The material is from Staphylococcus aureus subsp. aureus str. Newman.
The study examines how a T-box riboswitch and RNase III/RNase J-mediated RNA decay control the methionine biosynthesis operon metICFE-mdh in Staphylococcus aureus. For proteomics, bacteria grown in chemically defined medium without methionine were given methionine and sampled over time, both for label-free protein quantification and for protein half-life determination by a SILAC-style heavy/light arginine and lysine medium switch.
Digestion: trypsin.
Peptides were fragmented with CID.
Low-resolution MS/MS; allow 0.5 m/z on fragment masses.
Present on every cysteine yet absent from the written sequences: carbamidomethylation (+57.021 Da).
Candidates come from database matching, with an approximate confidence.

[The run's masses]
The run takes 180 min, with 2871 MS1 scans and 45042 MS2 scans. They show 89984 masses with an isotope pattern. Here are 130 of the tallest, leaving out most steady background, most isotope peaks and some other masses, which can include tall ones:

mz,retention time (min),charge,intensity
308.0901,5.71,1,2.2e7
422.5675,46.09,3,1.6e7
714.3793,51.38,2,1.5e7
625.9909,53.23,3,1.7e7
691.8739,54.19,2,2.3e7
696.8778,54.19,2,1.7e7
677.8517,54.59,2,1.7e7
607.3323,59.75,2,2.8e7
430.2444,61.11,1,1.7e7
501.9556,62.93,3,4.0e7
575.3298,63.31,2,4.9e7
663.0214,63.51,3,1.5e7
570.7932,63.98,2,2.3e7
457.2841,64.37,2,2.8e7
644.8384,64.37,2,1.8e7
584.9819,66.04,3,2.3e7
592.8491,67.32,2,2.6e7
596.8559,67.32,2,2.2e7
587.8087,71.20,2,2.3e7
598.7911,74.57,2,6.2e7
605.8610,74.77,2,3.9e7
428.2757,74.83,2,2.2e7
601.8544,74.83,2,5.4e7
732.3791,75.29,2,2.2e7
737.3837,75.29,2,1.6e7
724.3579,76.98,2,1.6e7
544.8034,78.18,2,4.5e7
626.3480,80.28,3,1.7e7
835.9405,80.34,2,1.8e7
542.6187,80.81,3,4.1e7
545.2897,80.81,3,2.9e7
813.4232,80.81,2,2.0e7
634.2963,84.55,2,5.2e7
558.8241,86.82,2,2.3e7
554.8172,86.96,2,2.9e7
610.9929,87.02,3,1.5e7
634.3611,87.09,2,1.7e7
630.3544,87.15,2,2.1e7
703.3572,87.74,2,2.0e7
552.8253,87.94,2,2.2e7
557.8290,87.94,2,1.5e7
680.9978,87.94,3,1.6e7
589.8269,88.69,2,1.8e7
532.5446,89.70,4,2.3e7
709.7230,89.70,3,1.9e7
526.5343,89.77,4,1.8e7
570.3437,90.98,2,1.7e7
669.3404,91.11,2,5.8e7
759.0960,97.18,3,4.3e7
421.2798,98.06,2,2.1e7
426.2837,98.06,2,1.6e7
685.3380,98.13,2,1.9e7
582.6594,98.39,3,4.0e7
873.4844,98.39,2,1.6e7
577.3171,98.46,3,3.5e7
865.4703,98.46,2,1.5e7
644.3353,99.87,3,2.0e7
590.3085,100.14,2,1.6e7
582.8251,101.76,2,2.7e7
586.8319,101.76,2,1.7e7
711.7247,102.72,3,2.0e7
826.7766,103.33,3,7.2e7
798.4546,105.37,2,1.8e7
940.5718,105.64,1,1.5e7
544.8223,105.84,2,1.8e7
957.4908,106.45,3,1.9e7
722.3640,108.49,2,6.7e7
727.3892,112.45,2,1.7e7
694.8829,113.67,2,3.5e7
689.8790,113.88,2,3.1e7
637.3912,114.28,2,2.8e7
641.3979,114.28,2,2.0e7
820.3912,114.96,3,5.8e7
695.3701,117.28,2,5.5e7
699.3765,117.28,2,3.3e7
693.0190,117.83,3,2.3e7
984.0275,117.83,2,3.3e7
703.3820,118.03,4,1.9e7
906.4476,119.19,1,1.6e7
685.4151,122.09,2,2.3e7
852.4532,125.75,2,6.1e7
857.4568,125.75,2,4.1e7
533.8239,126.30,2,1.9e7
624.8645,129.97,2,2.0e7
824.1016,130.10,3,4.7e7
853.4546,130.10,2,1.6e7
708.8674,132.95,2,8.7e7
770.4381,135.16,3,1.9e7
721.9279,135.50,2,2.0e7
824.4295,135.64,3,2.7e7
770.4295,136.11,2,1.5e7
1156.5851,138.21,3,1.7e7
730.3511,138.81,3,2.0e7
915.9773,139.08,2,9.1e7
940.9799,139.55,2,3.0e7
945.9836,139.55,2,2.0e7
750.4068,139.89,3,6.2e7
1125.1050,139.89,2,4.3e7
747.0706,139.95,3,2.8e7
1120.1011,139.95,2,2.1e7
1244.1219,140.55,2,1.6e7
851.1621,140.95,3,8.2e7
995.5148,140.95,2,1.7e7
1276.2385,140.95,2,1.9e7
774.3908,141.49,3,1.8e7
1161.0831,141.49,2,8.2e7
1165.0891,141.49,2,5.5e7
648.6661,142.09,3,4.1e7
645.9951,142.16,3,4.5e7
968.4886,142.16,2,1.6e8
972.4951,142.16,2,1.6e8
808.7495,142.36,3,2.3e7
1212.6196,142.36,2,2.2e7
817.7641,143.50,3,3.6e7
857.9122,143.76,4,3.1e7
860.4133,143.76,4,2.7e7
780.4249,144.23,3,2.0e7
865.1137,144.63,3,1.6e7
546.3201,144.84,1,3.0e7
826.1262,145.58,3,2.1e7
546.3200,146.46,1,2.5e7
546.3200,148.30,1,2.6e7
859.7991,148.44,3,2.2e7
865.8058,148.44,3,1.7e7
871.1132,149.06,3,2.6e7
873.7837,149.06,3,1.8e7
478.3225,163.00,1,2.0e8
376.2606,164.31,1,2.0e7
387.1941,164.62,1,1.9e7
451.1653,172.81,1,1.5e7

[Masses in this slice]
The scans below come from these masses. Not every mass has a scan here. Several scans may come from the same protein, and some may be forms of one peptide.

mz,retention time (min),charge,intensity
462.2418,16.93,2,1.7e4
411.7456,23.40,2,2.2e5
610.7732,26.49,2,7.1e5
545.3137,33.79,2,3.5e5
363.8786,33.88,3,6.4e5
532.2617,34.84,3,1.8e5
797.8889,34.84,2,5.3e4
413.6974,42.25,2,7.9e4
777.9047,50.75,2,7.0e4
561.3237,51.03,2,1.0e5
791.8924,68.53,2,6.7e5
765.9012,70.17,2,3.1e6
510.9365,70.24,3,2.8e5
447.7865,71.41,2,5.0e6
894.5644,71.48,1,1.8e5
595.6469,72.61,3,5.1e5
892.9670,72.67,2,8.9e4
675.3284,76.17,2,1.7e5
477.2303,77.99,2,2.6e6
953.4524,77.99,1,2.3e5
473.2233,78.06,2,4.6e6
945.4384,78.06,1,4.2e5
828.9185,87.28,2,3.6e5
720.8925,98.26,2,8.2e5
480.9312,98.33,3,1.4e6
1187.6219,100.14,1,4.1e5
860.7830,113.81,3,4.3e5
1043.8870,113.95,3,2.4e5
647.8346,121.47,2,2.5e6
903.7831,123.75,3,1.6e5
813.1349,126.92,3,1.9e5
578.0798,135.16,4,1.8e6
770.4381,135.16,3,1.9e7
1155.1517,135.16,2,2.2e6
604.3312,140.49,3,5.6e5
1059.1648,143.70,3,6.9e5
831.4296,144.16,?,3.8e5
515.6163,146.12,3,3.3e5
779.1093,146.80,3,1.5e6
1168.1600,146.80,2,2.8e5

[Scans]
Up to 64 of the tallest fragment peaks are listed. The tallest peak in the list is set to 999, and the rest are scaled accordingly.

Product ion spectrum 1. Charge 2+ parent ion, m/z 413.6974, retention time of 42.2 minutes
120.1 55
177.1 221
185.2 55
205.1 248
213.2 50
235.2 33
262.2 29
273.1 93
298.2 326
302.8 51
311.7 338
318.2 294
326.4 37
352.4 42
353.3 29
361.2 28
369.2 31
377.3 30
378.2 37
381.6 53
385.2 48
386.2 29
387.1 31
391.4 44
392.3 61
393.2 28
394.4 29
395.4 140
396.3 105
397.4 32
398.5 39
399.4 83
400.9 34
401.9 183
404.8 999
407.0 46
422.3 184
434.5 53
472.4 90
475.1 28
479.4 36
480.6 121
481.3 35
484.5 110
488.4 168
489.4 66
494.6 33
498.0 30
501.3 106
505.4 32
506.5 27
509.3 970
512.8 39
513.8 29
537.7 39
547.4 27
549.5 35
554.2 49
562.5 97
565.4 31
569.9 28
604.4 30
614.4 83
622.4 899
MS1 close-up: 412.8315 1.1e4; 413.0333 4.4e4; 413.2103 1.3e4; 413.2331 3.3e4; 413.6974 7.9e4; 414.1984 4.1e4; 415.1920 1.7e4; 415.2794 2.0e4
Putative peptide: GFLSCSR, very high
Protein: Glycosyl transferase, group 1 family protein (NWMN_0527, A0A0H3KB58)
Identified fragments:
ion	m/z
imm F	120.1
a2	177.1
b2	205.1
y2	262.2
y5 2+	311.7
b3	318.2
b4-H2O	387.1
precursor-H2O 2+	404.8
y3	422.3
y4	509.3
b5	565.4
y5	622.4

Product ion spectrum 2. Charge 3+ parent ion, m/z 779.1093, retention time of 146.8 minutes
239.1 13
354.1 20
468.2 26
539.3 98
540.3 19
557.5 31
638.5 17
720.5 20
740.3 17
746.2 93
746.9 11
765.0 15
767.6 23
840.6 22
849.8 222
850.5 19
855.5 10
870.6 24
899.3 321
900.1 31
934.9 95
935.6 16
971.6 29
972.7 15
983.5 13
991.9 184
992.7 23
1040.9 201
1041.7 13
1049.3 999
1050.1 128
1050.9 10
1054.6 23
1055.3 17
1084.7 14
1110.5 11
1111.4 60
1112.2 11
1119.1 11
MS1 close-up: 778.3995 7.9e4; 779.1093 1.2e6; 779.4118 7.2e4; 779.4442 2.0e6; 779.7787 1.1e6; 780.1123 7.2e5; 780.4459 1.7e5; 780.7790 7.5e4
Putative peptide: (+26.02)-VLDNAVEELELITGQKPLVTK, high
Protein: Large ribosomal subunit protein uL5 (rplE, A6QJ80)
Identified fragments:
ion	m/z
b4	468.2
b5	539.3
b5 iso1	540.3
y5	557.5
y13 2+	720.5
b7	767.6
y15-H2O 2+	840.6
y15 2+	849.8
y8	870.6
y16 2+	899.3
y17 2+	934.9
y9	971.6
y9 iso1	972.7
y18 2+	991.9
y19 2+	1049.3
y10	1084.7

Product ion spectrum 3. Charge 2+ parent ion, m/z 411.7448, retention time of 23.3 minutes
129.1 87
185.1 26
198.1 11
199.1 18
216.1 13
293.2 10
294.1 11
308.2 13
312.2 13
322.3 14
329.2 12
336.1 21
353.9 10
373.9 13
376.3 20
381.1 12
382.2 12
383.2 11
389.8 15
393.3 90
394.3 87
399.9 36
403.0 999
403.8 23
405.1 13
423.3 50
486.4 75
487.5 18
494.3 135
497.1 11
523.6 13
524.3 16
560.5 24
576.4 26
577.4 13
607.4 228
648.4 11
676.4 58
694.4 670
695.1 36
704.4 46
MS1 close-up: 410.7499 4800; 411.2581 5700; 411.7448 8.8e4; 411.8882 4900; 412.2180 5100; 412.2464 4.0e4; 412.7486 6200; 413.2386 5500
Putative peptide: KSIATFR, very high
Protein: Large ribosomal subunit protein uL5 (rplE, A6QJ80)
Identified fragments:
ion	m/z
precursor-H2O 2+	403.0
y3	423.3
y4	494.3
y5	607.4
y6-H2O	676.4
y6	694.4

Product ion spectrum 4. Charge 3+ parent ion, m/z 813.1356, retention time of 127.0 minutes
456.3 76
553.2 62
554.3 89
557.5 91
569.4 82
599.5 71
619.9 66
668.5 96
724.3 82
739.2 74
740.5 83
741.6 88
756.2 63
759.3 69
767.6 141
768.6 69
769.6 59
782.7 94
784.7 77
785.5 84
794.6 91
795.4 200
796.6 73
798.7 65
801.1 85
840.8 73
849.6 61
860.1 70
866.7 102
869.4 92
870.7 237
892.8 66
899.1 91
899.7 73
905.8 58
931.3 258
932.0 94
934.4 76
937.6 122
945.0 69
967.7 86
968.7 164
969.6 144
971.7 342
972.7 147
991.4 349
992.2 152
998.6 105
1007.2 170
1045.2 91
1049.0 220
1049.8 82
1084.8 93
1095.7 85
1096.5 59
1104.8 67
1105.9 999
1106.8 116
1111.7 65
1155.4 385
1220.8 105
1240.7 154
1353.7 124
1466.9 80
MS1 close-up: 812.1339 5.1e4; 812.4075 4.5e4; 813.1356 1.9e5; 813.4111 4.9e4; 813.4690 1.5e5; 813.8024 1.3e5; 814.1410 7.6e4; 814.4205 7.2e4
Relative to scan 2, the neutral mass is about 102.08 Da heavier. The peaks in common include that scan's y5, y8, y9, y10, y15 2+, y16 2+, y18 2+ and y19 2+. Shifted by that mass: scan 2's b7 to 869.4 (b8 here).
Putative peptide: KVLDNAVEELELITGQKPLVTK, very high
Protein: Large ribosomal subunit protein uL5 (rplE, A6QJ80)
Identified fragments:
ion	m/z
b4	456.3
y5	557.5
y11 2+	599.5
y6-NH3 or b12-H2O 2+	668.5
b7	740.5
b14 2+	784.7
y15 2+	849.6
b8	869.4
y8	870.7
y16 2+	899.1
y9	971.7
y9 iso1	972.7
y18 2+	991.4
b9	998.6
y19 2+	1049.0
y10	1084.8
b20 2+	1095.7
y20 2+	1105.9
b10	1111.7
y21 2+	1155.4
b11	1240.7
b12	1353.7
b13	1466.9

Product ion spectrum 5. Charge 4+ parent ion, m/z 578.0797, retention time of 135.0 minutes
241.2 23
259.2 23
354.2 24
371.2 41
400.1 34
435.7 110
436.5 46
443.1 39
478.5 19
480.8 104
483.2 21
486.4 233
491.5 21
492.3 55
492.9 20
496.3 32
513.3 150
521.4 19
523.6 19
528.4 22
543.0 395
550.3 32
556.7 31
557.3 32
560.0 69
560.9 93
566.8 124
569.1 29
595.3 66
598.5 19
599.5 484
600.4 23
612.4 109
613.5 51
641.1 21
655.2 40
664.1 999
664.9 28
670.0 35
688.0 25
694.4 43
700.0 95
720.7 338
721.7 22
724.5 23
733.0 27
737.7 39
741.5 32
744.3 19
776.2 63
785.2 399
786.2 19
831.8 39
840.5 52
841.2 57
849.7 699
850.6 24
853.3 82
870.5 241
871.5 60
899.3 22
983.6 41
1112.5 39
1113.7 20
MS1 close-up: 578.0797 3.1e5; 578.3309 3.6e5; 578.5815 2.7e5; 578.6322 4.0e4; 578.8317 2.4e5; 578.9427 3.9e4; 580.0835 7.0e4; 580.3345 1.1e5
Against scan 2, the neutral mass is about 26.02 Da lighter. The peaks in common include that scan's y5, y15 2+ and y16 2+. Shifted by that mass: that scan's b5 to 513.3, b7 to 741.5.
Putative peptide: VLDNAVEELELITGQKPLVTK, very high
Protein: Large ribosomal subunit protein uL5 (rplE, A6QJ80)
Identified fragments:
ion	m/z
y8 2+ or b8 2+	435.7
y13 3+	480.8
y9 2+	486.4
b5-NH3	496.3
b5	513.3
y10 2+	543.0
y5	557.3
y15-H2O 3+	560.9
y15 3+	566.8
b6-NH3	595.3
y11 2+	599.5
b6	612.4
y12 2+	664.1
b12 2+	670.0
y19 3+	700.0
y13 2+ or b13 2+	720.7
b7	741.5
y14 2+	785.2
y15 2+	849.7
y8 or b8	870.5
y16 2+	899.3
b9	983.6
b10	1112.5
b10 iso1	1113.7

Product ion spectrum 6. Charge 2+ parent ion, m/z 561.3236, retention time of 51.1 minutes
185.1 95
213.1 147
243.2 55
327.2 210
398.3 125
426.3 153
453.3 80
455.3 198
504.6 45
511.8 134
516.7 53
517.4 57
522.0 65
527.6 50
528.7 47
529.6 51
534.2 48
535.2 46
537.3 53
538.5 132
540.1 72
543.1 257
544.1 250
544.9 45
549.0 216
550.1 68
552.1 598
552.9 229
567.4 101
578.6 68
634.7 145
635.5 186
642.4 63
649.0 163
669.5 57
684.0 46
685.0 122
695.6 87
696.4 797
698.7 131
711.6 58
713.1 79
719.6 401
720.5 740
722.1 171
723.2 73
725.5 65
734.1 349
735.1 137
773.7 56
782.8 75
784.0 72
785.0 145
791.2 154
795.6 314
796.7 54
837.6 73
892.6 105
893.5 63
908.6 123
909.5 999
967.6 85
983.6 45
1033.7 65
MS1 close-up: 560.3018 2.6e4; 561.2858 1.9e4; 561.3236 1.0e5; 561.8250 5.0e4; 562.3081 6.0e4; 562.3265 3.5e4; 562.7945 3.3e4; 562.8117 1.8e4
Putative peptide: VLNVENGQLK(+8.01), very high
Protein: Sucrose-6-phosphate hydrolase (scrB, A0A0H3K9M9)
Identified fragments:
ion	m/z
a2	185.1
b2	213.1
b3	327.2
a4 or y7 2+	398.3
b4	426.3
y4	453.3
y8 2+	455.3
y9 2+	511.8
b5-H2O	537.3
precursor-H2O 2+	552.1
y5	567.4
b6	669.5
y6	696.4
y7	795.6
y7 iso1	796.7
b8-NH3	837.6
y8-NH3	892.6
y8-NH3 iso1	893.5
y8	909.5
b9	967.6

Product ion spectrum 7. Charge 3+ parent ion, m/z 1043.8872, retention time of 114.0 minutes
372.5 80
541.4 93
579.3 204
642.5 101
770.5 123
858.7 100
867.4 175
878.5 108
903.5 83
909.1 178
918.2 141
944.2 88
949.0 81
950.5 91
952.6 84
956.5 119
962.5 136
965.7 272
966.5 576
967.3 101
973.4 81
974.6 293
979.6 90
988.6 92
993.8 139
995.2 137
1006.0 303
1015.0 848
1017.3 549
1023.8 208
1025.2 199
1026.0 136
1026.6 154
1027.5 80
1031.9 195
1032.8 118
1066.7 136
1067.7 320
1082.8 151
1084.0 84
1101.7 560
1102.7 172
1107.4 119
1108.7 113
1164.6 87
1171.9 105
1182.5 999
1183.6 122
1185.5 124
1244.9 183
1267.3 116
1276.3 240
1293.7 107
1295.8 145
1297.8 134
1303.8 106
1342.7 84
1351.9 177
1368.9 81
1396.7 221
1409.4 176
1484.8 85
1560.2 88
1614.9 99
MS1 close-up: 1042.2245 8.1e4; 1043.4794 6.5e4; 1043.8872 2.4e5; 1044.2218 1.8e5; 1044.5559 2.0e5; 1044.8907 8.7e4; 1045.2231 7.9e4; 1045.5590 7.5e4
Putative peptide: INHTIPVVNIPVGYSETIDTPVQTLDQR(+10.01), very high
Protein: Glycosyl transferase, group 1 family protein (NWMN_0527, A0A0H3KB58)
Identified fragments:
ion	m/z
y4	541.4
b5	579.3
y5	642.5
y6	770.5
b16-H2O 2+	858.7
b16 2+	867.4
b17 2+	918.2
b18-H2O 2+	965.7
y8	966.5
b18 2+	974.6
b9	988.6
y18-H2O 2+ or y27 3+	1006.0
y18 2+	1015.0
b19 2+	1031.9
y9	1067.7
b20 2+	1082.8
b10	1101.7
b10 iso1	1102.7
y10-H2O	1164.6
b22-H2O 2+	1171.9
y10	1182.5
y10 iso1	1183.6
b23 2+	1244.9
y23 2+	1276.3
y11	1295.8
b12	1297.8
b25-H2O 2+	1342.7
b25 2+	1351.9
y12	1396.7
b26 2+	1409.4

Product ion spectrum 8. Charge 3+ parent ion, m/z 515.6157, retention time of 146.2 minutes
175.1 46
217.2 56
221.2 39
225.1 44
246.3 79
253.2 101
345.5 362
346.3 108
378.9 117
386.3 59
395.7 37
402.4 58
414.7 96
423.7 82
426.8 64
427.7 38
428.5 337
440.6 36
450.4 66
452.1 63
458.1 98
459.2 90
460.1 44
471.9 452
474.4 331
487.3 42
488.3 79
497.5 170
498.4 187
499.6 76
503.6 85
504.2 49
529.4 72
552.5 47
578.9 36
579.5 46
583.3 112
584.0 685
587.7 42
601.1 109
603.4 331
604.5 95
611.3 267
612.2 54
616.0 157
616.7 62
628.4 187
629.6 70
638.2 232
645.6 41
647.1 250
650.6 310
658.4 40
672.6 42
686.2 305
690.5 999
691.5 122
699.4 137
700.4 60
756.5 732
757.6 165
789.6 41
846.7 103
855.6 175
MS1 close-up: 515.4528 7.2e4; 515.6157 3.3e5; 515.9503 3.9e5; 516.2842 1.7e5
Putative peptide: (+26.02)-ILFEVAGVSEEVAR, moderate
Protein: Large ribosomal subunit protein uL16 (rplP, A6QJ85), if the peptide is right
Identified fragments:
ion	m/z
y2	246.3
b2	253.2
b7 2+	378.9
y8 2+	423.7
b8 2+	428.5
b9 2+	471.9
y4	474.4
b4	529.4
b11 2+	601.1
y5	603.4
y5 iso1	604.5
b5	628.4
b5 iso1	629.6
y12-H2O 2+	638.2
y12 2+	647.1
b12 2+	650.6
b13 2+	686.2
y6	690.5
y6 iso1	691.5
b6	699.4
b6 iso1	700.4
b7	756.5
b7 iso1	757.6
y7	789.6
b8	855.6

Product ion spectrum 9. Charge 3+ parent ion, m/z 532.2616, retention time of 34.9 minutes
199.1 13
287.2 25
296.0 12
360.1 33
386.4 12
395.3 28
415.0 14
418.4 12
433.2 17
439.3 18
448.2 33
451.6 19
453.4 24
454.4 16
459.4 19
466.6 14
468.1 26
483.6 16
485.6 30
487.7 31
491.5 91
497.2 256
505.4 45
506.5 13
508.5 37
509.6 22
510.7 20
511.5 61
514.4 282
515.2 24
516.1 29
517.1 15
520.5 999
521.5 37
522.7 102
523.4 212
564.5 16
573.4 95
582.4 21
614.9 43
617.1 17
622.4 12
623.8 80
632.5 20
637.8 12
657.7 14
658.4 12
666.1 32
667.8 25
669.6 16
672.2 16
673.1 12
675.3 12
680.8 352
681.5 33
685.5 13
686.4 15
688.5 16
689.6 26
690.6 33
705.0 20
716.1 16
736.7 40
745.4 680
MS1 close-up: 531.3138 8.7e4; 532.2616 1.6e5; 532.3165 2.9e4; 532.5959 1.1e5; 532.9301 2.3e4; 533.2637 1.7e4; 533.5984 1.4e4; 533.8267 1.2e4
Putative peptide: FVKREELGGETNES, very high
Protein: Large ribosomal subunit protein uL16 (rplP, A6QJ85)
Identified fragments:
ion	m/z
b13-H2O 3+	491.5
b13 3+	497.2
b4-NH3	514.4
b4-NH3 iso1	515.2
b10 2+	573.4
b11 2+	623.8
b12 2+	680.8
b13 2+	745.4

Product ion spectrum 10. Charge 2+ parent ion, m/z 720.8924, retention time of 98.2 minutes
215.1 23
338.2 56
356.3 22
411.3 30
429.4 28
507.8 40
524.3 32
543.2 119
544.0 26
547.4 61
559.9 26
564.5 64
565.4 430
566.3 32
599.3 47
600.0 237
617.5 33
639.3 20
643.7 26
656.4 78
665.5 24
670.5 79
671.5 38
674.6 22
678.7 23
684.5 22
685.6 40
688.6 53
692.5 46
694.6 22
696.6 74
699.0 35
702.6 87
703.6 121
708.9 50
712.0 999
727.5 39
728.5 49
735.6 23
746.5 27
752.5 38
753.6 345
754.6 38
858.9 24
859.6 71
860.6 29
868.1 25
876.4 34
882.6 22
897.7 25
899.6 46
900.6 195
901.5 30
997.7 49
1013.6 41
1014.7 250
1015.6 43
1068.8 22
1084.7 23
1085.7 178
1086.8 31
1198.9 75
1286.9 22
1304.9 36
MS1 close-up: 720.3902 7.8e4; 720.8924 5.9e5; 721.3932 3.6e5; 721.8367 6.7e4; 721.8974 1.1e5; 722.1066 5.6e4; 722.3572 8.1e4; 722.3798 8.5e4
Putative peptide: ELLANFGMPFR(+10.01)K(+8.01), very high
Protein: Large ribosomal subunit protein uL5 (rplE, A6QJ80)
Identified fragments:
ion	m/z
b3	356.3
b5-NH3	524.3
y9 2+	543.2
y4-H2O	547.4
y4	565.4
y4 iso1	566.3
y10 2+	600.0
b6-H2O	670.5
b6	688.6
y5	696.6
precursor-H2O 2+	712.0
b7-H2O	727.5
b7-NH3	728.5
y6-H2O	735.6
y6	753.6
y6 iso1	754.6
b8-NH3	859.6
b8-NH3 iso1	860.6
y7-H2O	882.6
y7	900.6
y7 iso1	901.5
y8-NH3	997.7
y8	1014.7
y8 iso1	1015.6
y9-NH3	1068.8
y9	1085.7
y9 iso1	1086.8
y10	1198.9
b11	1286.9

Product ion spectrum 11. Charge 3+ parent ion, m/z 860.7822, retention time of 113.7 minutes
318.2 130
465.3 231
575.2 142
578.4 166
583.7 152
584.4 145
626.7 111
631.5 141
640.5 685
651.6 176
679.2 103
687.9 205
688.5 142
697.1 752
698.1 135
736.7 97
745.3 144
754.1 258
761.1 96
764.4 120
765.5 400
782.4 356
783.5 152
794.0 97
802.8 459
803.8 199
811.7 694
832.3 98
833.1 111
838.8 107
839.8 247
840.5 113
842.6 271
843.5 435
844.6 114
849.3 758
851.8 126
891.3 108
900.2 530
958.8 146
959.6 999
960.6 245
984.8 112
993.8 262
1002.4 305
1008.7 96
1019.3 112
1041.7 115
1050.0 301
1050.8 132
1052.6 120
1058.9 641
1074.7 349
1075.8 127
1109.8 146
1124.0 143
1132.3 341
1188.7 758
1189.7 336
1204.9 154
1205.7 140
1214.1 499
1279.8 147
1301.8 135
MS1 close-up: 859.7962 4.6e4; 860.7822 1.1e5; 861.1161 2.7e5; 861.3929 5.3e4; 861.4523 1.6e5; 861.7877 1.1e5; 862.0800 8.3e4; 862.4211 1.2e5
Putative peptide: QQFHIQPETGLLNDPNGLIFYK(+8.01), very high
Protein: Sucrose-6-phosphate hydrolase (scrB, A0A0H3K9M9)
Identified fragments:
ion	m/z
y2	318.2
y3	465.3
y4	578.4
b10 2+	583.7
b11-H2O 2+	631.5
b11 2+	640.5
y11 2+	651.6
b12-H2O 2+	687.9
b12 2+	697.1
y13 2+	736.7
b13 2+	754.1
b6-H2O	764.4
b6-NH3	765.5
b6	782.4
b6 iso1	783.5
b14 2+	811.7
y15-H2O 2+	842.6
y16 2+	900.2
y8	959.6
y8 iso1	960.6
b18 2+	1002.4
b8	1008.7
b19 2+	1058.9
y9	1074.7
y9 iso1	1075.8
b20 2+	1132.3
y10	1188.7
y10 iso1	1189.7
b21-H2O 2+	1204.9
b11	1279.8
y11	1301.8

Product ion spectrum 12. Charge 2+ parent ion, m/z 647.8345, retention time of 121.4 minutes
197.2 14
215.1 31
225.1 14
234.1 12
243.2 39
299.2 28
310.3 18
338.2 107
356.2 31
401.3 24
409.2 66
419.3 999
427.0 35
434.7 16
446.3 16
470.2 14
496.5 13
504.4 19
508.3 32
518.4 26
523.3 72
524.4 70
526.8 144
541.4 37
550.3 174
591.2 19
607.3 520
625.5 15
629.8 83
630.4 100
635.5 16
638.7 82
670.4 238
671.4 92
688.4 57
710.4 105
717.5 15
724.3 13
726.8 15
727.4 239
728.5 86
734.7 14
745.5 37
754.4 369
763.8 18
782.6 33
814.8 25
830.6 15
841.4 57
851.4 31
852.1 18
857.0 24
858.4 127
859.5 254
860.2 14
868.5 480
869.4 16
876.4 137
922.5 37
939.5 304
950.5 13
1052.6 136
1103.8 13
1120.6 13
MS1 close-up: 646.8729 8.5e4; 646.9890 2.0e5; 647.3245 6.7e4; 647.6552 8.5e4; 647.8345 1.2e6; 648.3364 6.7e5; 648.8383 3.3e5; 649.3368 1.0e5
Against scan 10, this peptide measures about 146.12 Da lighter. The peaks in common include scan 10's b3 and b6. Shifted by that mass: that scan's y4 to 419.3 (y3 here), y5 to 550.3 (y4 here), y6 to 607.3 (y5 here), y7 to 754.4 (y6 here), y8 to 868.5 (y7 here).
Putative peptide: ELLANFGMPFR, very high
Protein: Large ribosomal subunit protein uL5 (rplE, A6QJ80)
Identified fragments:
ion	m/z
a2	215.1
b2	243.2
b3-H2O	338.2
b3	356.2
y3-H2O	401.3
b4-H2O	409.2
y3	419.3
b5-H2O	523.3
y9 2+	526.8
b5	541.4
y4	550.3
y5	607.3
precursor-H2O 2+	638.7
b6-H2O	670.4
b6	688.4
b7-H2O	727.4
b7-H2O iso1	728.5
b7	745.5
y6	754.4
y7-NH3	851.4
b8-H2O	858.4
b8-NH3	859.5
y7	868.5
y7 iso1	869.4
b8	876.4
y8-NH3	922.5
y8	939.5
y9	1052.6
b10	1120.6

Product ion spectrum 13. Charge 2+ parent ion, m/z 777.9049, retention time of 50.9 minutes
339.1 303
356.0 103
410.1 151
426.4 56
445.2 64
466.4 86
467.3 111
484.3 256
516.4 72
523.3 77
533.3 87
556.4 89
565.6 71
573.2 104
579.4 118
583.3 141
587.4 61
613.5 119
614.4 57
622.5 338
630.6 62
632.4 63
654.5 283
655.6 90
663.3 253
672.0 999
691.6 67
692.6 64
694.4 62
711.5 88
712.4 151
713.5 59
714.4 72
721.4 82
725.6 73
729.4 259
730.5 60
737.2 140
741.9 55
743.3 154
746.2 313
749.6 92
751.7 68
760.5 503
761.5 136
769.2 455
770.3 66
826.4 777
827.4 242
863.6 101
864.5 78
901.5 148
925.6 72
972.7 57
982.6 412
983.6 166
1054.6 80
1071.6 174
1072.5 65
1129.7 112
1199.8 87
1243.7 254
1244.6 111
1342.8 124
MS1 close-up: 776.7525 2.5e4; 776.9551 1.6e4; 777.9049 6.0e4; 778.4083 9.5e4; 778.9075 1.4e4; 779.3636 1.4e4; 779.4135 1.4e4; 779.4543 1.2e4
Putative peptide: IVVNM(+15.99)GVGDAVQNSK(+8.01), very high
Protein: Large ribosomal subunit protein uL5 (rplE, A6QJ80)
Identified fragments:
ion	m/z
y3-NH3	339.1
y3	356.0
b4	426.4
y4-NH3	467.3
y4	484.3
b5-NH3 or y11-H2O 2+	556.4
b5	573.2
y5	583.3
b6-NH3 or y12-H2O 2+	613.5
y12 2+	622.5
y6	654.5
y6 iso1	655.6
y13 2+	672.0
b7-H2O	711.5
b7-NH3 or y14-H2O 2+	712.4
y14 2+	721.4
b7	729.4
b7 iso1	730.5
precursor-H2O 2+	769.2
y8	826.4
y8 iso1	827.4
b9	901.5
y9	925.6
b10	972.7
y10	982.6
y10 iso1	983.6
b11-NH3	1054.6
b11	1071.6
b11 iso1	1072.5
y11	1129.7
b12	1199.8
y12	1243.7
y12 iso1	1244.6
y13	1342.8

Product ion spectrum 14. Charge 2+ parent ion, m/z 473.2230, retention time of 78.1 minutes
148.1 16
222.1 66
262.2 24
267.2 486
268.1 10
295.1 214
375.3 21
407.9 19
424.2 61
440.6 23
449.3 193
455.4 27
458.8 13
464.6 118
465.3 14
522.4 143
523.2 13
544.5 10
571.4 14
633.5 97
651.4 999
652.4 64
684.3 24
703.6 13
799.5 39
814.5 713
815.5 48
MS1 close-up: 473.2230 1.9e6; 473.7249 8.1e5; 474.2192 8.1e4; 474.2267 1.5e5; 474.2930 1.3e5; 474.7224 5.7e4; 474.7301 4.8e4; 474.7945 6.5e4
Putative peptide: MYEFLDK, very high
Protein: Large ribosomal subunit protein uL5 (rplE, A6QJ80)
Identified fragments:
ion	m/z
y2	262.2
a2	267.2
b2	295.1
y3	375.3
b3	424.2
precursor-H2O 2+	464.6
y4	522.4
y4 iso1	523.2
b4	571.4
y5-H2O	633.5
y5	651.4
y5 iso1	652.4
b5	684.3
b6	799.5
y6	814.5
y6 iso1	815.5

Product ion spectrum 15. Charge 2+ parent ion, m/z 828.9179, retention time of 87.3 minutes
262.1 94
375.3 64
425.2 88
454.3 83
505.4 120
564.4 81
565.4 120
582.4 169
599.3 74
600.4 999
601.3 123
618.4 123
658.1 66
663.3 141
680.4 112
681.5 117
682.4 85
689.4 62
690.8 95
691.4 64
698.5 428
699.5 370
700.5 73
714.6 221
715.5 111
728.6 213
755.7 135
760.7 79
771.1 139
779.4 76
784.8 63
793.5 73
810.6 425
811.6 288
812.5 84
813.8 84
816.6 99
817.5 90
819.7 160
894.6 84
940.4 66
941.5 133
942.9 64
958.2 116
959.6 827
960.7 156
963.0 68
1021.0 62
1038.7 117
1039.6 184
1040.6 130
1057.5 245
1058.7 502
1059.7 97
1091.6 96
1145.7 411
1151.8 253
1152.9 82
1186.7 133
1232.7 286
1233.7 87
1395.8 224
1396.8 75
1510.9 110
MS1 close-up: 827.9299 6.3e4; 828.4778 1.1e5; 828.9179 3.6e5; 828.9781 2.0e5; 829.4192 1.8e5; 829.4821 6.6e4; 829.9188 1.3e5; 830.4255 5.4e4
Putative peptide: FNYSSVMEVPKIDK, very high
Protein: Large ribosomal subunit protein uL5 (rplE, A6QJ80)
Identified fragments:
ion	m/z
y2 or b2	262.1
y3	375.3
b3	425.2
y5-H2O or b5-NH3	582.4
b5	599.3
y5	600.4
y5 iso1	601.3
b6-H2O	680.4
y6-H2O or b6-NH3	681.5
b6 or y12 2+	698.5
y6	699.5
y6 iso1	700.5
y13 2+	755.7
b8-H2O	940.4
b8-NH3 or y8-H2O	941.5
y8	959.6
y8 iso1	960.7
b9-H2O	1039.6
b9-H2O iso1	1040.6
b9	1057.5
y9	1058.7
y9 iso1	1059.7
y10	1145.7
y11	1232.7
y11 iso1	1233.7
y12 or b12	1395.8
b13	1510.9

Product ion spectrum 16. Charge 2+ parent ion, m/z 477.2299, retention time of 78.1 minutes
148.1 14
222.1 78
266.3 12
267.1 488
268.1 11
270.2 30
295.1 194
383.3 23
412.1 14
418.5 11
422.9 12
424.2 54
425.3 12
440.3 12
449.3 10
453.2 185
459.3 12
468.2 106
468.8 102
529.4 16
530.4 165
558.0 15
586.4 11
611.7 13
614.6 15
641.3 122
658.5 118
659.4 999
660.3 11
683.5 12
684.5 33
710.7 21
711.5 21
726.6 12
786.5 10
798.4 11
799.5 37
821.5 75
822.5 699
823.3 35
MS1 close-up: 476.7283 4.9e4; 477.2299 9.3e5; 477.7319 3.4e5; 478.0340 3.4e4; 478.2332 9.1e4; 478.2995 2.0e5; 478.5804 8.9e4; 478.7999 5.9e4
Relative to scan 14, the neutral mass is about 8.01 Da heavier. The peaks in common include that scan's b2, b3, b5 and b6. Moved by the same mass: scan 14's y2 to 270.2, y3 to 383.3, y4 to 530.4, y5 to 659.4, y6 to 822.5.
Putative peptide: MYEFLDK(+8.01), very high
Protein: Large ribosomal subunit protein uL5 (rplE, A6QJ80)
Identified fragments:
ion	m/z
a2	267.1
y2	270.2
b2	295.1
y3	383.3
b3	424.2
b3 iso1	425.3
precursor-H2O 2+	468.2
y4	530.4
y5-H2O	641.3
y5	659.4
y5 iso1	660.3
b5	684.5
b6	799.5
y6	822.5
y6 iso1	823.3

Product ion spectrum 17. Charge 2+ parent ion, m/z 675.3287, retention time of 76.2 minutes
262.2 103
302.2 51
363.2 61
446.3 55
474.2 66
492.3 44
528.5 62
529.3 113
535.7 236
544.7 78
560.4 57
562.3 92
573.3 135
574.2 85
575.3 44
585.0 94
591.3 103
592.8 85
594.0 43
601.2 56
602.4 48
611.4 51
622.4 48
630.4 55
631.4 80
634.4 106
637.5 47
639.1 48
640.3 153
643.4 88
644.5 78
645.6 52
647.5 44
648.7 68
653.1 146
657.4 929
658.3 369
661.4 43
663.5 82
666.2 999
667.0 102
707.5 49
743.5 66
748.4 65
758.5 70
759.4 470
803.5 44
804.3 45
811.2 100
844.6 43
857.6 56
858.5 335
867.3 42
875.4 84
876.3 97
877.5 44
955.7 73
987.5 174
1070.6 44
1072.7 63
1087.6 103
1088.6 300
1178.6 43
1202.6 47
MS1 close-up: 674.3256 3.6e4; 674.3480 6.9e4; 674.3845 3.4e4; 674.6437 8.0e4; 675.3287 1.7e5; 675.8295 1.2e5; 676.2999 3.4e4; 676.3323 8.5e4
Putative peptide: FNTEVTENLM(+15.99)K(+8.01), very high
Protein: Large ribosomal subunit protein uL5 (rplE, A6QJ80)
Identified fragments:
ion	m/z
b2	262.2
y2	302.2
b3	363.2
b4-H2O	474.2
b4	492.3
y4	529.3
b5-H2O	573.3
b5	591.3
y5-H2O	640.3
y5	658.3
precursor-H2O 2+	666.2
y6	759.4
b7-H2O	803.5
b7-NH3	804.3
y7	858.5
y8	987.5
y9-H2O	1070.6
y9	1088.6
b10-NH3	1178.6
y10	1202.6

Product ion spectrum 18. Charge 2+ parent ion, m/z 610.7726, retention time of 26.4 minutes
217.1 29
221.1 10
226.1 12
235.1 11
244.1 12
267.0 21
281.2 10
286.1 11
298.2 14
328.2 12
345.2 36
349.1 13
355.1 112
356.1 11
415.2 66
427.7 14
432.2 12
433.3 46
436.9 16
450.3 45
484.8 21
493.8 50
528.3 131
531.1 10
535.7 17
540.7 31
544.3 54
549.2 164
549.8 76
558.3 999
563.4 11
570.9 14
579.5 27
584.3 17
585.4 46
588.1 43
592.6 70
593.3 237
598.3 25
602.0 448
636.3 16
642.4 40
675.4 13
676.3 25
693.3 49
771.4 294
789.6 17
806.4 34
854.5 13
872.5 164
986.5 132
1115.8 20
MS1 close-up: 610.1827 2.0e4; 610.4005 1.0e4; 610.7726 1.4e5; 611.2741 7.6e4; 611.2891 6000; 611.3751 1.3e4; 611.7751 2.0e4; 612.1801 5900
Putative peptide: REELGGETNES, very high
Protein: Large ribosomal subunit protein uL16 (rplP, A6QJ85)
Identified fragments:
ion	m/z
y2-H2O	217.1
y3	349.1
b3	415.2
y4-NH3	433.3
y4	450.3
b9 2+	493.8
b4	528.3
b10-H2O 2+	549.2
b10 2+	558.3
b5	585.4
precursor-H2O 2+	602.0
b6	642.4
y7-NH3	676.3
y7	693.3
b7	771.4
y8	806.4
b8	872.5
b9	986.5

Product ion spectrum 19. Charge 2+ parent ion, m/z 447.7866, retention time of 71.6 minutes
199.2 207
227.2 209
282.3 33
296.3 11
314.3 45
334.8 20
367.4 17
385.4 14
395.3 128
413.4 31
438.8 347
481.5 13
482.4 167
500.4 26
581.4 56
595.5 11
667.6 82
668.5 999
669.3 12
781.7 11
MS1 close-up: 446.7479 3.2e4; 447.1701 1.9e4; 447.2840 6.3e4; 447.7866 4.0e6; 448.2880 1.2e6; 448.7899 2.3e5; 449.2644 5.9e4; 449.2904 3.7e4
Putative peptide: LISVSLPR(+10.01), very high
Protein: Large ribosomal subunit protein uL5 (rplE, A6QJ80)
Identified fragments:
ion	m/z
a2	199.2
b2	227.2
y2	282.3
b3-H2O	296.3
b3	314.3
y6 2+	334.8
y3	395.3
b4	413.4
precursor-H2O 2+	438.8
y4	482.4
b5	500.4
y5	581.4
b6-H2O	595.5
y6	668.5

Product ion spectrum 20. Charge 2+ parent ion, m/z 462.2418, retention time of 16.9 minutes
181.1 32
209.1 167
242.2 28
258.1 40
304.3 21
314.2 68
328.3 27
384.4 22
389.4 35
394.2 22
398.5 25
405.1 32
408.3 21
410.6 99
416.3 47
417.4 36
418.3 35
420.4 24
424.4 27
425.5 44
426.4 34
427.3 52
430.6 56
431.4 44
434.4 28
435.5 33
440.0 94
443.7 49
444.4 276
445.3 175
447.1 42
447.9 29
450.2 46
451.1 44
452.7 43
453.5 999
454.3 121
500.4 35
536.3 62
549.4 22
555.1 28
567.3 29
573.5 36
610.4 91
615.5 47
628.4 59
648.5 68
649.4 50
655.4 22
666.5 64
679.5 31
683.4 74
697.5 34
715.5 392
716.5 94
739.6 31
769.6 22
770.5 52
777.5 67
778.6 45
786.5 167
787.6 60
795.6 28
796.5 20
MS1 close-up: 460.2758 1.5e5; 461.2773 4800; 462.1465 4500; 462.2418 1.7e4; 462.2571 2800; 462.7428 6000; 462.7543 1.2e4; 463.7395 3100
Putative peptide: HASQMIAR(+10.01), very high
Protein: Sucrose-6-phosphate hydrolase (scrB, A0A0H3K9M9)
Identified fragments:
ion	m/z
a2	181.1
b2	209.1
b4	424.4
precursor-H2O 2+	453.5
y4	500.4
y5-H2O	610.4
y5	628.4
y6-H2O	697.5
y6	715.5
y6 iso1	716.5
y7	786.5
y7 iso1	787.6

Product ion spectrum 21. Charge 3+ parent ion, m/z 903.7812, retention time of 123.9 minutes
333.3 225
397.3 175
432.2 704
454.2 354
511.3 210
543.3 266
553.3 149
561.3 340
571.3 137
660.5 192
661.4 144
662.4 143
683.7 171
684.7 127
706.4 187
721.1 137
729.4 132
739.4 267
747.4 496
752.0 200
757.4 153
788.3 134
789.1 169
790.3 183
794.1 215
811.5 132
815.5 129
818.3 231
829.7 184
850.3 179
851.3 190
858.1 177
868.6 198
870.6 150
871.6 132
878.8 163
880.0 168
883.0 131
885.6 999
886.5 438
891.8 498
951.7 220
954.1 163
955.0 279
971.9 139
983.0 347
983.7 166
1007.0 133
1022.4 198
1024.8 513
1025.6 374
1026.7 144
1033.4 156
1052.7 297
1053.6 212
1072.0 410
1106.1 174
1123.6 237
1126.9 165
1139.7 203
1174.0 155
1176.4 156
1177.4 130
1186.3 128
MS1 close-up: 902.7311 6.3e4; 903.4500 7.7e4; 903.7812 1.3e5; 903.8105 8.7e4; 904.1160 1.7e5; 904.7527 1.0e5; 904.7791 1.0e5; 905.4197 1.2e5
Putative peptide: SKGGNYVTFGEFGLQ(+0.98)ATTTSWITSR, very low; or SKGGN(+0.98)YVTFGEFGLQATTTSWITSR, very low; or SKGGNYVTFGEFGLQATTTSWITSR isolated at M+1, very low
Protein: Large ribosomal subunit protein uL16 (rplP, A6QJ85), if the peptide is right
Identified fragments (top candidate):
ion	m/z
y12 2+	683.7
b7	706.4
b14 2+	729.4
b15 2+	794.1
b16 2+	829.7
y15 2+	850.3
y16 2+	878.8
b17 2+	880.0
y8	951.7
b20 2+	1024.8
y9	1052.7
y9 iso1	1053.6
y10	1123.6

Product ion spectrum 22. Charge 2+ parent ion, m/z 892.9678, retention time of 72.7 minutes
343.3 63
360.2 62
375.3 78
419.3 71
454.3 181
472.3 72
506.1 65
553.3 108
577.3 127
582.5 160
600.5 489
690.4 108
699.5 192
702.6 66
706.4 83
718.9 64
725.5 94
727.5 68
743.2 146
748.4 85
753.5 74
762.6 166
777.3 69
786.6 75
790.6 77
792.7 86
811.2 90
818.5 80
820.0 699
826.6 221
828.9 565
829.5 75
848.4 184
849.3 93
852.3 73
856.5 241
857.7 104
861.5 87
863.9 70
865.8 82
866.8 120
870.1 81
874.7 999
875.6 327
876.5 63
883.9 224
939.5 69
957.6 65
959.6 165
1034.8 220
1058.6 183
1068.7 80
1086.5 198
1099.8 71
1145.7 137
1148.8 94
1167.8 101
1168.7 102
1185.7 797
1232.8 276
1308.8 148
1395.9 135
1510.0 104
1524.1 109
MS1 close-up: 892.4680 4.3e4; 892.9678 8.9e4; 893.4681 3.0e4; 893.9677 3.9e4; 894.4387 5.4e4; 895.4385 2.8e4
Relative to scan 15, the neutral mass is about 128.10 Da heavier. The peaks in common include scan 15's y3, y5, y6, y8, y9, y10 and y11. Moved by the same mass: that scan's b3 to 553.3 (b4 here), b5 to 727.5 (b6 here), b9 to 1185.7 (b10 here).
Putative peptide: KFNYSSVMEVPKIDK, very high
Protein: Large ribosomal subunit protein uL5 (rplE, A6QJ80)
Identified fragments:
ion	m/z
y3	375.3
b4	553.3
y5-H2O	582.5
y5	600.5
y6	699.5
b6	727.5
b13 2+	762.6
b14 2+ or y14-H2O 2+	820.0
b7	826.6
y7 or y14 2+	828.9
precursor-H2O 2+	883.9
b8-H2O	939.5
b8	957.6
y8	959.6
y9	1058.6
b9-H2O	1068.7
b9	1086.5
y10	1145.7
b10-NH3	1168.7
b10	1185.7
y11	1232.8
y12	1395.9
y13	1510.0
b13	1524.1

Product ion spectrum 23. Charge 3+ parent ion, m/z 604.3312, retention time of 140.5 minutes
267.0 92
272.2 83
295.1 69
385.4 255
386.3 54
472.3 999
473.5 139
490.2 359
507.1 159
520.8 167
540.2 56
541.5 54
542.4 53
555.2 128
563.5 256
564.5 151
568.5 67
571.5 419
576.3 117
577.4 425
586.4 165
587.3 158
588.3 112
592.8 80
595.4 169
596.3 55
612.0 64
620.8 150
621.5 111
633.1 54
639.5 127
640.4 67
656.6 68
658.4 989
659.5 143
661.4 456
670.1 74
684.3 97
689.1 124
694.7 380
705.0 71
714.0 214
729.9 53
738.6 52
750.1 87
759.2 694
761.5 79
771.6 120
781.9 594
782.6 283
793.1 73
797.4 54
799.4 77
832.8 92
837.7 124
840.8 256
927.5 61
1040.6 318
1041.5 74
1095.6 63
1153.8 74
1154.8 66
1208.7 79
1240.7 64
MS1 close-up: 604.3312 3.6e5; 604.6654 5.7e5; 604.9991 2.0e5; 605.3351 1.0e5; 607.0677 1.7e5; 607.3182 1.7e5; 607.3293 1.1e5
Against scan 14, this peptide measures about 865.54 Da heavier. Shared peaks include that scan's b2, b5 and b6.
Putative peptide: MYEFLDKLISVSLPR, very high
Protein: Large ribosomal subunit protein uL5 (rplE, A6QJ80)
Identified fragments:
ion	m/z
y2	272.2
b2	295.1
y3	385.4
y4	472.3
y4 iso1	473.5
y9 2+	507.1
b8 2+	520.8
b9-H2O 2+	568.5
y5	571.5
b9 2+	577.4
b10 2+ or y11 2+	620.8
y6	658.4
y6 iso1	659.5
b11-H2O 2+	661.4
b5	684.3
y12 2+	694.7
b12-H2O 2+	705.0
b12 2+	714.0
y13-H2O 2+	750.1
y13 2+	759.2
b13-H2O 2+	761.5
y7	771.6
b6	799.4
y14 2+	840.8
b7	927.5
b8	1040.6
b8 iso1	1041.5
b9	1153.8
b9 iso1	1154.8
b10	1240.7

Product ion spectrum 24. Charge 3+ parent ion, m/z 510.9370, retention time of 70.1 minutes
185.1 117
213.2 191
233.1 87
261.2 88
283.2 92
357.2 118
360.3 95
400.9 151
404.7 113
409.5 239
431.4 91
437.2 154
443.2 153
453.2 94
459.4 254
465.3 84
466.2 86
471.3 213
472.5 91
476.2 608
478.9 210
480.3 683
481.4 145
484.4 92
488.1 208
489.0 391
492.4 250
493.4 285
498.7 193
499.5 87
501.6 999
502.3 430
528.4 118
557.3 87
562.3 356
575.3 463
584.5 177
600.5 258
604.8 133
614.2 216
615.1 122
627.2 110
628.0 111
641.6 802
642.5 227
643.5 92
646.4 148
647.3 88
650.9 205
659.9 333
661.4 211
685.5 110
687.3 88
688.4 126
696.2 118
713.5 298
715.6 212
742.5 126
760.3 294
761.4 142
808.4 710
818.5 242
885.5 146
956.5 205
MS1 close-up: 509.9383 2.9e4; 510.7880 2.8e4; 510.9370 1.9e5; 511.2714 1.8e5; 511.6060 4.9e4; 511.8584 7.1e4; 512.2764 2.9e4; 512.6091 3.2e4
Putative peptide: IVVNMGVGDAVQNSK, very high
Protein: Large ribosomal subunit protein uL5 (rplE, A6QJ80)
Identified fragments:
ion	m/z
a2	185.1
b2	213.2
b7 2+	357.2
b9 2+	443.2
y9 2+	459.4
y4	476.2
b10 2+ or y10-H2O 2+	478.9
y10 2+	488.1
b11 2+	528.4
b5	557.3
y5	575.3
y6	646.4
y13 2+	659.9
b7	713.5
y8	818.5
b9	885.5
b10	956.5

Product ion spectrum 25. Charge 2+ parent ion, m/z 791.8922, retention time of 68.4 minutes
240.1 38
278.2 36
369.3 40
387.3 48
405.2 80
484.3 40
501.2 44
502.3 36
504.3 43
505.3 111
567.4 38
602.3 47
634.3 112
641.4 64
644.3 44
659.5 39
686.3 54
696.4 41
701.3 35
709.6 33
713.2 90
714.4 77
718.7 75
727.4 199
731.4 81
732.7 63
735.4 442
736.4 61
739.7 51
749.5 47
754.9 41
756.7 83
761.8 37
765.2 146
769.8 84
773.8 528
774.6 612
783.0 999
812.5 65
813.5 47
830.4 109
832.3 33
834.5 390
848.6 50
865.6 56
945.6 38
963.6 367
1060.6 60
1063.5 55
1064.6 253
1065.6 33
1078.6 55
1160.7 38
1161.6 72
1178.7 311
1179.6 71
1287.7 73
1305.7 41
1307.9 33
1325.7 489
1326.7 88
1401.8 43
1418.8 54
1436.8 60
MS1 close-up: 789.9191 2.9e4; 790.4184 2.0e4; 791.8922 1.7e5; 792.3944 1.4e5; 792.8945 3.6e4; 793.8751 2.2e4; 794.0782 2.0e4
Putative peptide: EKFNTEVTENLMK, very high
Protein: Large ribosomal subunit protein uL5 (rplE, A6QJ80)
Identified fragments:
ion	m/z
y2	278.2
b3-H2O	387.3
b3	405.2
b4-H2O	501.2
y4	505.3
b5-H2O	602.3
y5	634.3
y12 2+	727.4
b6-H2O	731.4
y6	735.4
y6 iso1	736.4
b6	749.5
precursor-H2O 2+	783.0
b7-H2O	830.4
y7	834.5
b7	848.6
y8-H2O	945.6
y8	963.6
b9-H2O	1060.6
y9	1064.6
y9 iso1	1065.6
b9	1078.6
y10-H2O	1160.7
y10-NH3	1161.6
y10	1178.7
y10 iso1	1179.6
b11-H2O	1287.7
b11	1305.7
y11	1325.7
y11 iso1	1326.7
b12-H2O	1418.8

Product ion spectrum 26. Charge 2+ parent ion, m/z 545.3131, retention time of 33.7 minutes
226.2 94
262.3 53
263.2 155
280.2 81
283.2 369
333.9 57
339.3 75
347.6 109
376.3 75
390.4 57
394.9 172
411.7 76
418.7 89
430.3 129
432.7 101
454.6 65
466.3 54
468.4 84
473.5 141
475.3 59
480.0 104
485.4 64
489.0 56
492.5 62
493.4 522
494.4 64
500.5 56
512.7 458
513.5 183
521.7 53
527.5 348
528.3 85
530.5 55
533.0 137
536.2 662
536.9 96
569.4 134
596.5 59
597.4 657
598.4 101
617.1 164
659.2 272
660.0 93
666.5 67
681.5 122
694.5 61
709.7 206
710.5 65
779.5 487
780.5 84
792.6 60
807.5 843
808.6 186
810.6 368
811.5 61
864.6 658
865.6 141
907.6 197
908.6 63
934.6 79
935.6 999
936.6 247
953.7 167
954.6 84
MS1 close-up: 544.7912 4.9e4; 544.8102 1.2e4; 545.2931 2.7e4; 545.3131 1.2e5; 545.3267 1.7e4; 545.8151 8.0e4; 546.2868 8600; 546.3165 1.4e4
Putative peptide: LR(+10.01)EGMPIGAK(+8.01), very high
Protein: Large ribosomal subunit protein uL5 (rplE, A6QJ80)
Identified fragments:
ion	m/z
y2	226.2
b2-H2O	262.3
b2-NH3	263.2
b2	280.2
y3	283.2
b4	466.3
b9 2+	468.4
y9 2+	489.0
y5	493.4
y5 iso1	494.4
precursor-H2O 2+	536.2
a5	569.4
b5	597.4
b5 iso1	598.4
a6	666.5
y7	681.5
b6	694.5
y8-H2O	792.6
b7	807.5
b7 iso1	808.6
y8	810.6
y8 iso1	811.5
b8	864.6
b8 iso1	865.6
a9	907.6
b9	935.6
b9 iso1	936.6

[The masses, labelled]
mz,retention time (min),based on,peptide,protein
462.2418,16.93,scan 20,HASQMIAR(+10.01),scrB
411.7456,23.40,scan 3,KSIATFR,rplE
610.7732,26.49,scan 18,REELGGETNES,rplP
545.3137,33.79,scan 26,LR(+10.01)EGMPIGAK(+8.01),rplE
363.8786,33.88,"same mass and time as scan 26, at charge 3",LR(+10.01)EGMPIGAK(+8.01),rplE
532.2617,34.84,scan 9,FVKREELGGETNES,rplP
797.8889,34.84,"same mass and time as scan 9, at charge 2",FVKREELGGETNES,rplP
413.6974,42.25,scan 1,GFLSCSR,"Glycosyl transferase, group 1 family protein (A0A0H3KB58)"
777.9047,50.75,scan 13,IVVNM(+15.99)GVGDAVQNSK(+8.01),rplE
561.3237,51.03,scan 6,VLNVENGQLK(+8.01),scrB
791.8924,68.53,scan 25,EKFNTEVTENLMK,rplE
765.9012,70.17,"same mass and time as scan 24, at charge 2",IVVNMGVGDAVQNSK,rplE
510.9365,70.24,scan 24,IVVNMGVGDAVQNSK,rplE
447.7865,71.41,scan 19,LISVSLPR(+10.01),rplE
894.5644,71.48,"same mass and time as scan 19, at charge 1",LISVSLPR(+10.01),rplE
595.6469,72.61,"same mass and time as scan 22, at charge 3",KFNYSSVMEVPKIDK,rplE
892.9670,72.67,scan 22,KFNYSSVMEVPKIDK,rplE
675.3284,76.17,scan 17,FNTEVTENLM(+15.99)K(+8.01),rplE
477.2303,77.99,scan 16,MYEFLDK(+8.01),rplE
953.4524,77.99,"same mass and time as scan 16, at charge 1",MYEFLDK(+8.01),rplE
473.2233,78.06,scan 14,MYEFLDK,rplE
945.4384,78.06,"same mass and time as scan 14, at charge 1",MYEFLDK,rplE
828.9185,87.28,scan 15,FNYSSVMEVPKIDK,rplE
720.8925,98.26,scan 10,ELLANFGMPFR(+10.01)K(+8.01),rplE
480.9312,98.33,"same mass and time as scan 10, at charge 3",ELLANFGMPFR(+10.01)K(+8.01),rplE
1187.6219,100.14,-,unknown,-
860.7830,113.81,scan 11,QQFHIQPETGLLNDPNGLIFYK(+8.01),scrB
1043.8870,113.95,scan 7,INHTIPVVNIPVGYSETIDTPVQTLDQR(+10.01),"Glycosyl transferase, group 1 family protein (A0A0H3KB58)"
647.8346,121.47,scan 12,ELLANFGMPFR,rplE
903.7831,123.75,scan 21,SKGGNYVTFGEFGLQ(+0.98)ATTTSWITSR (only a guess),"rplP, if the peptide is right"
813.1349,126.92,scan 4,KVLDNAVEELELITGQKPLVTK,rplE
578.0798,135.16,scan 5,VLDNAVEELELITGQKPLVTK,rplE
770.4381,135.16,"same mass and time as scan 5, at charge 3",VLDNAVEELELITGQKPLVTK,rplE
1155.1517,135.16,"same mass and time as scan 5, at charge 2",VLDNAVEELELITGQKPLVTK,rplE
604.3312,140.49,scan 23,MYEFLDKLISVSLPR,rplE
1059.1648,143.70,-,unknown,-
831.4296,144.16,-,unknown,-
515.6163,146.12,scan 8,(+26.02)-ILFEVAGVSEEVAR (uncertain),"rplP, if the peptide is right"
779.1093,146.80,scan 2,(+26.02)-VLDNAVEELELITGQKPLVTK,rplE
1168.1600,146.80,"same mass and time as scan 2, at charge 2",(+26.02)-VLDNAVEELELITGQKPLVTK,rplE

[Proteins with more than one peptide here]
- Scans 1 and 7: 2 peptides of Glycosyl transferase, group 1 family protein (NWMN_0527, A0A0H3KB58). These scans cover residues 144-150 and 293-320 of its 496 residues.
- Scans 2, 3, 4, 5, 10, 12, 13, 14, 15, 16, 17, 19, 22, 23, 24, 25 and 26: 14 peptides of Large ribosomal subunit protein uL5 (rplE, A6QJ80). These scans cover residues 6-69, 72-88, 96-110 and 168-179 of its 179 residues.
- Scans 6, 11 and 20: 3 peptides of Sucrose-6-phosphate hydrolase (scrB, A0A0H3K9M9). These scans cover residues 35-56, 134-141 and 326-335 of its 494 residues.
- Scans 9 and 18: 2 peptides of Large ribosomal subunit protein uL16 (rplP, A6QJ85). These scans cover residues 131-144 of its 144 residues. Scans 8 and 21 may belong here too.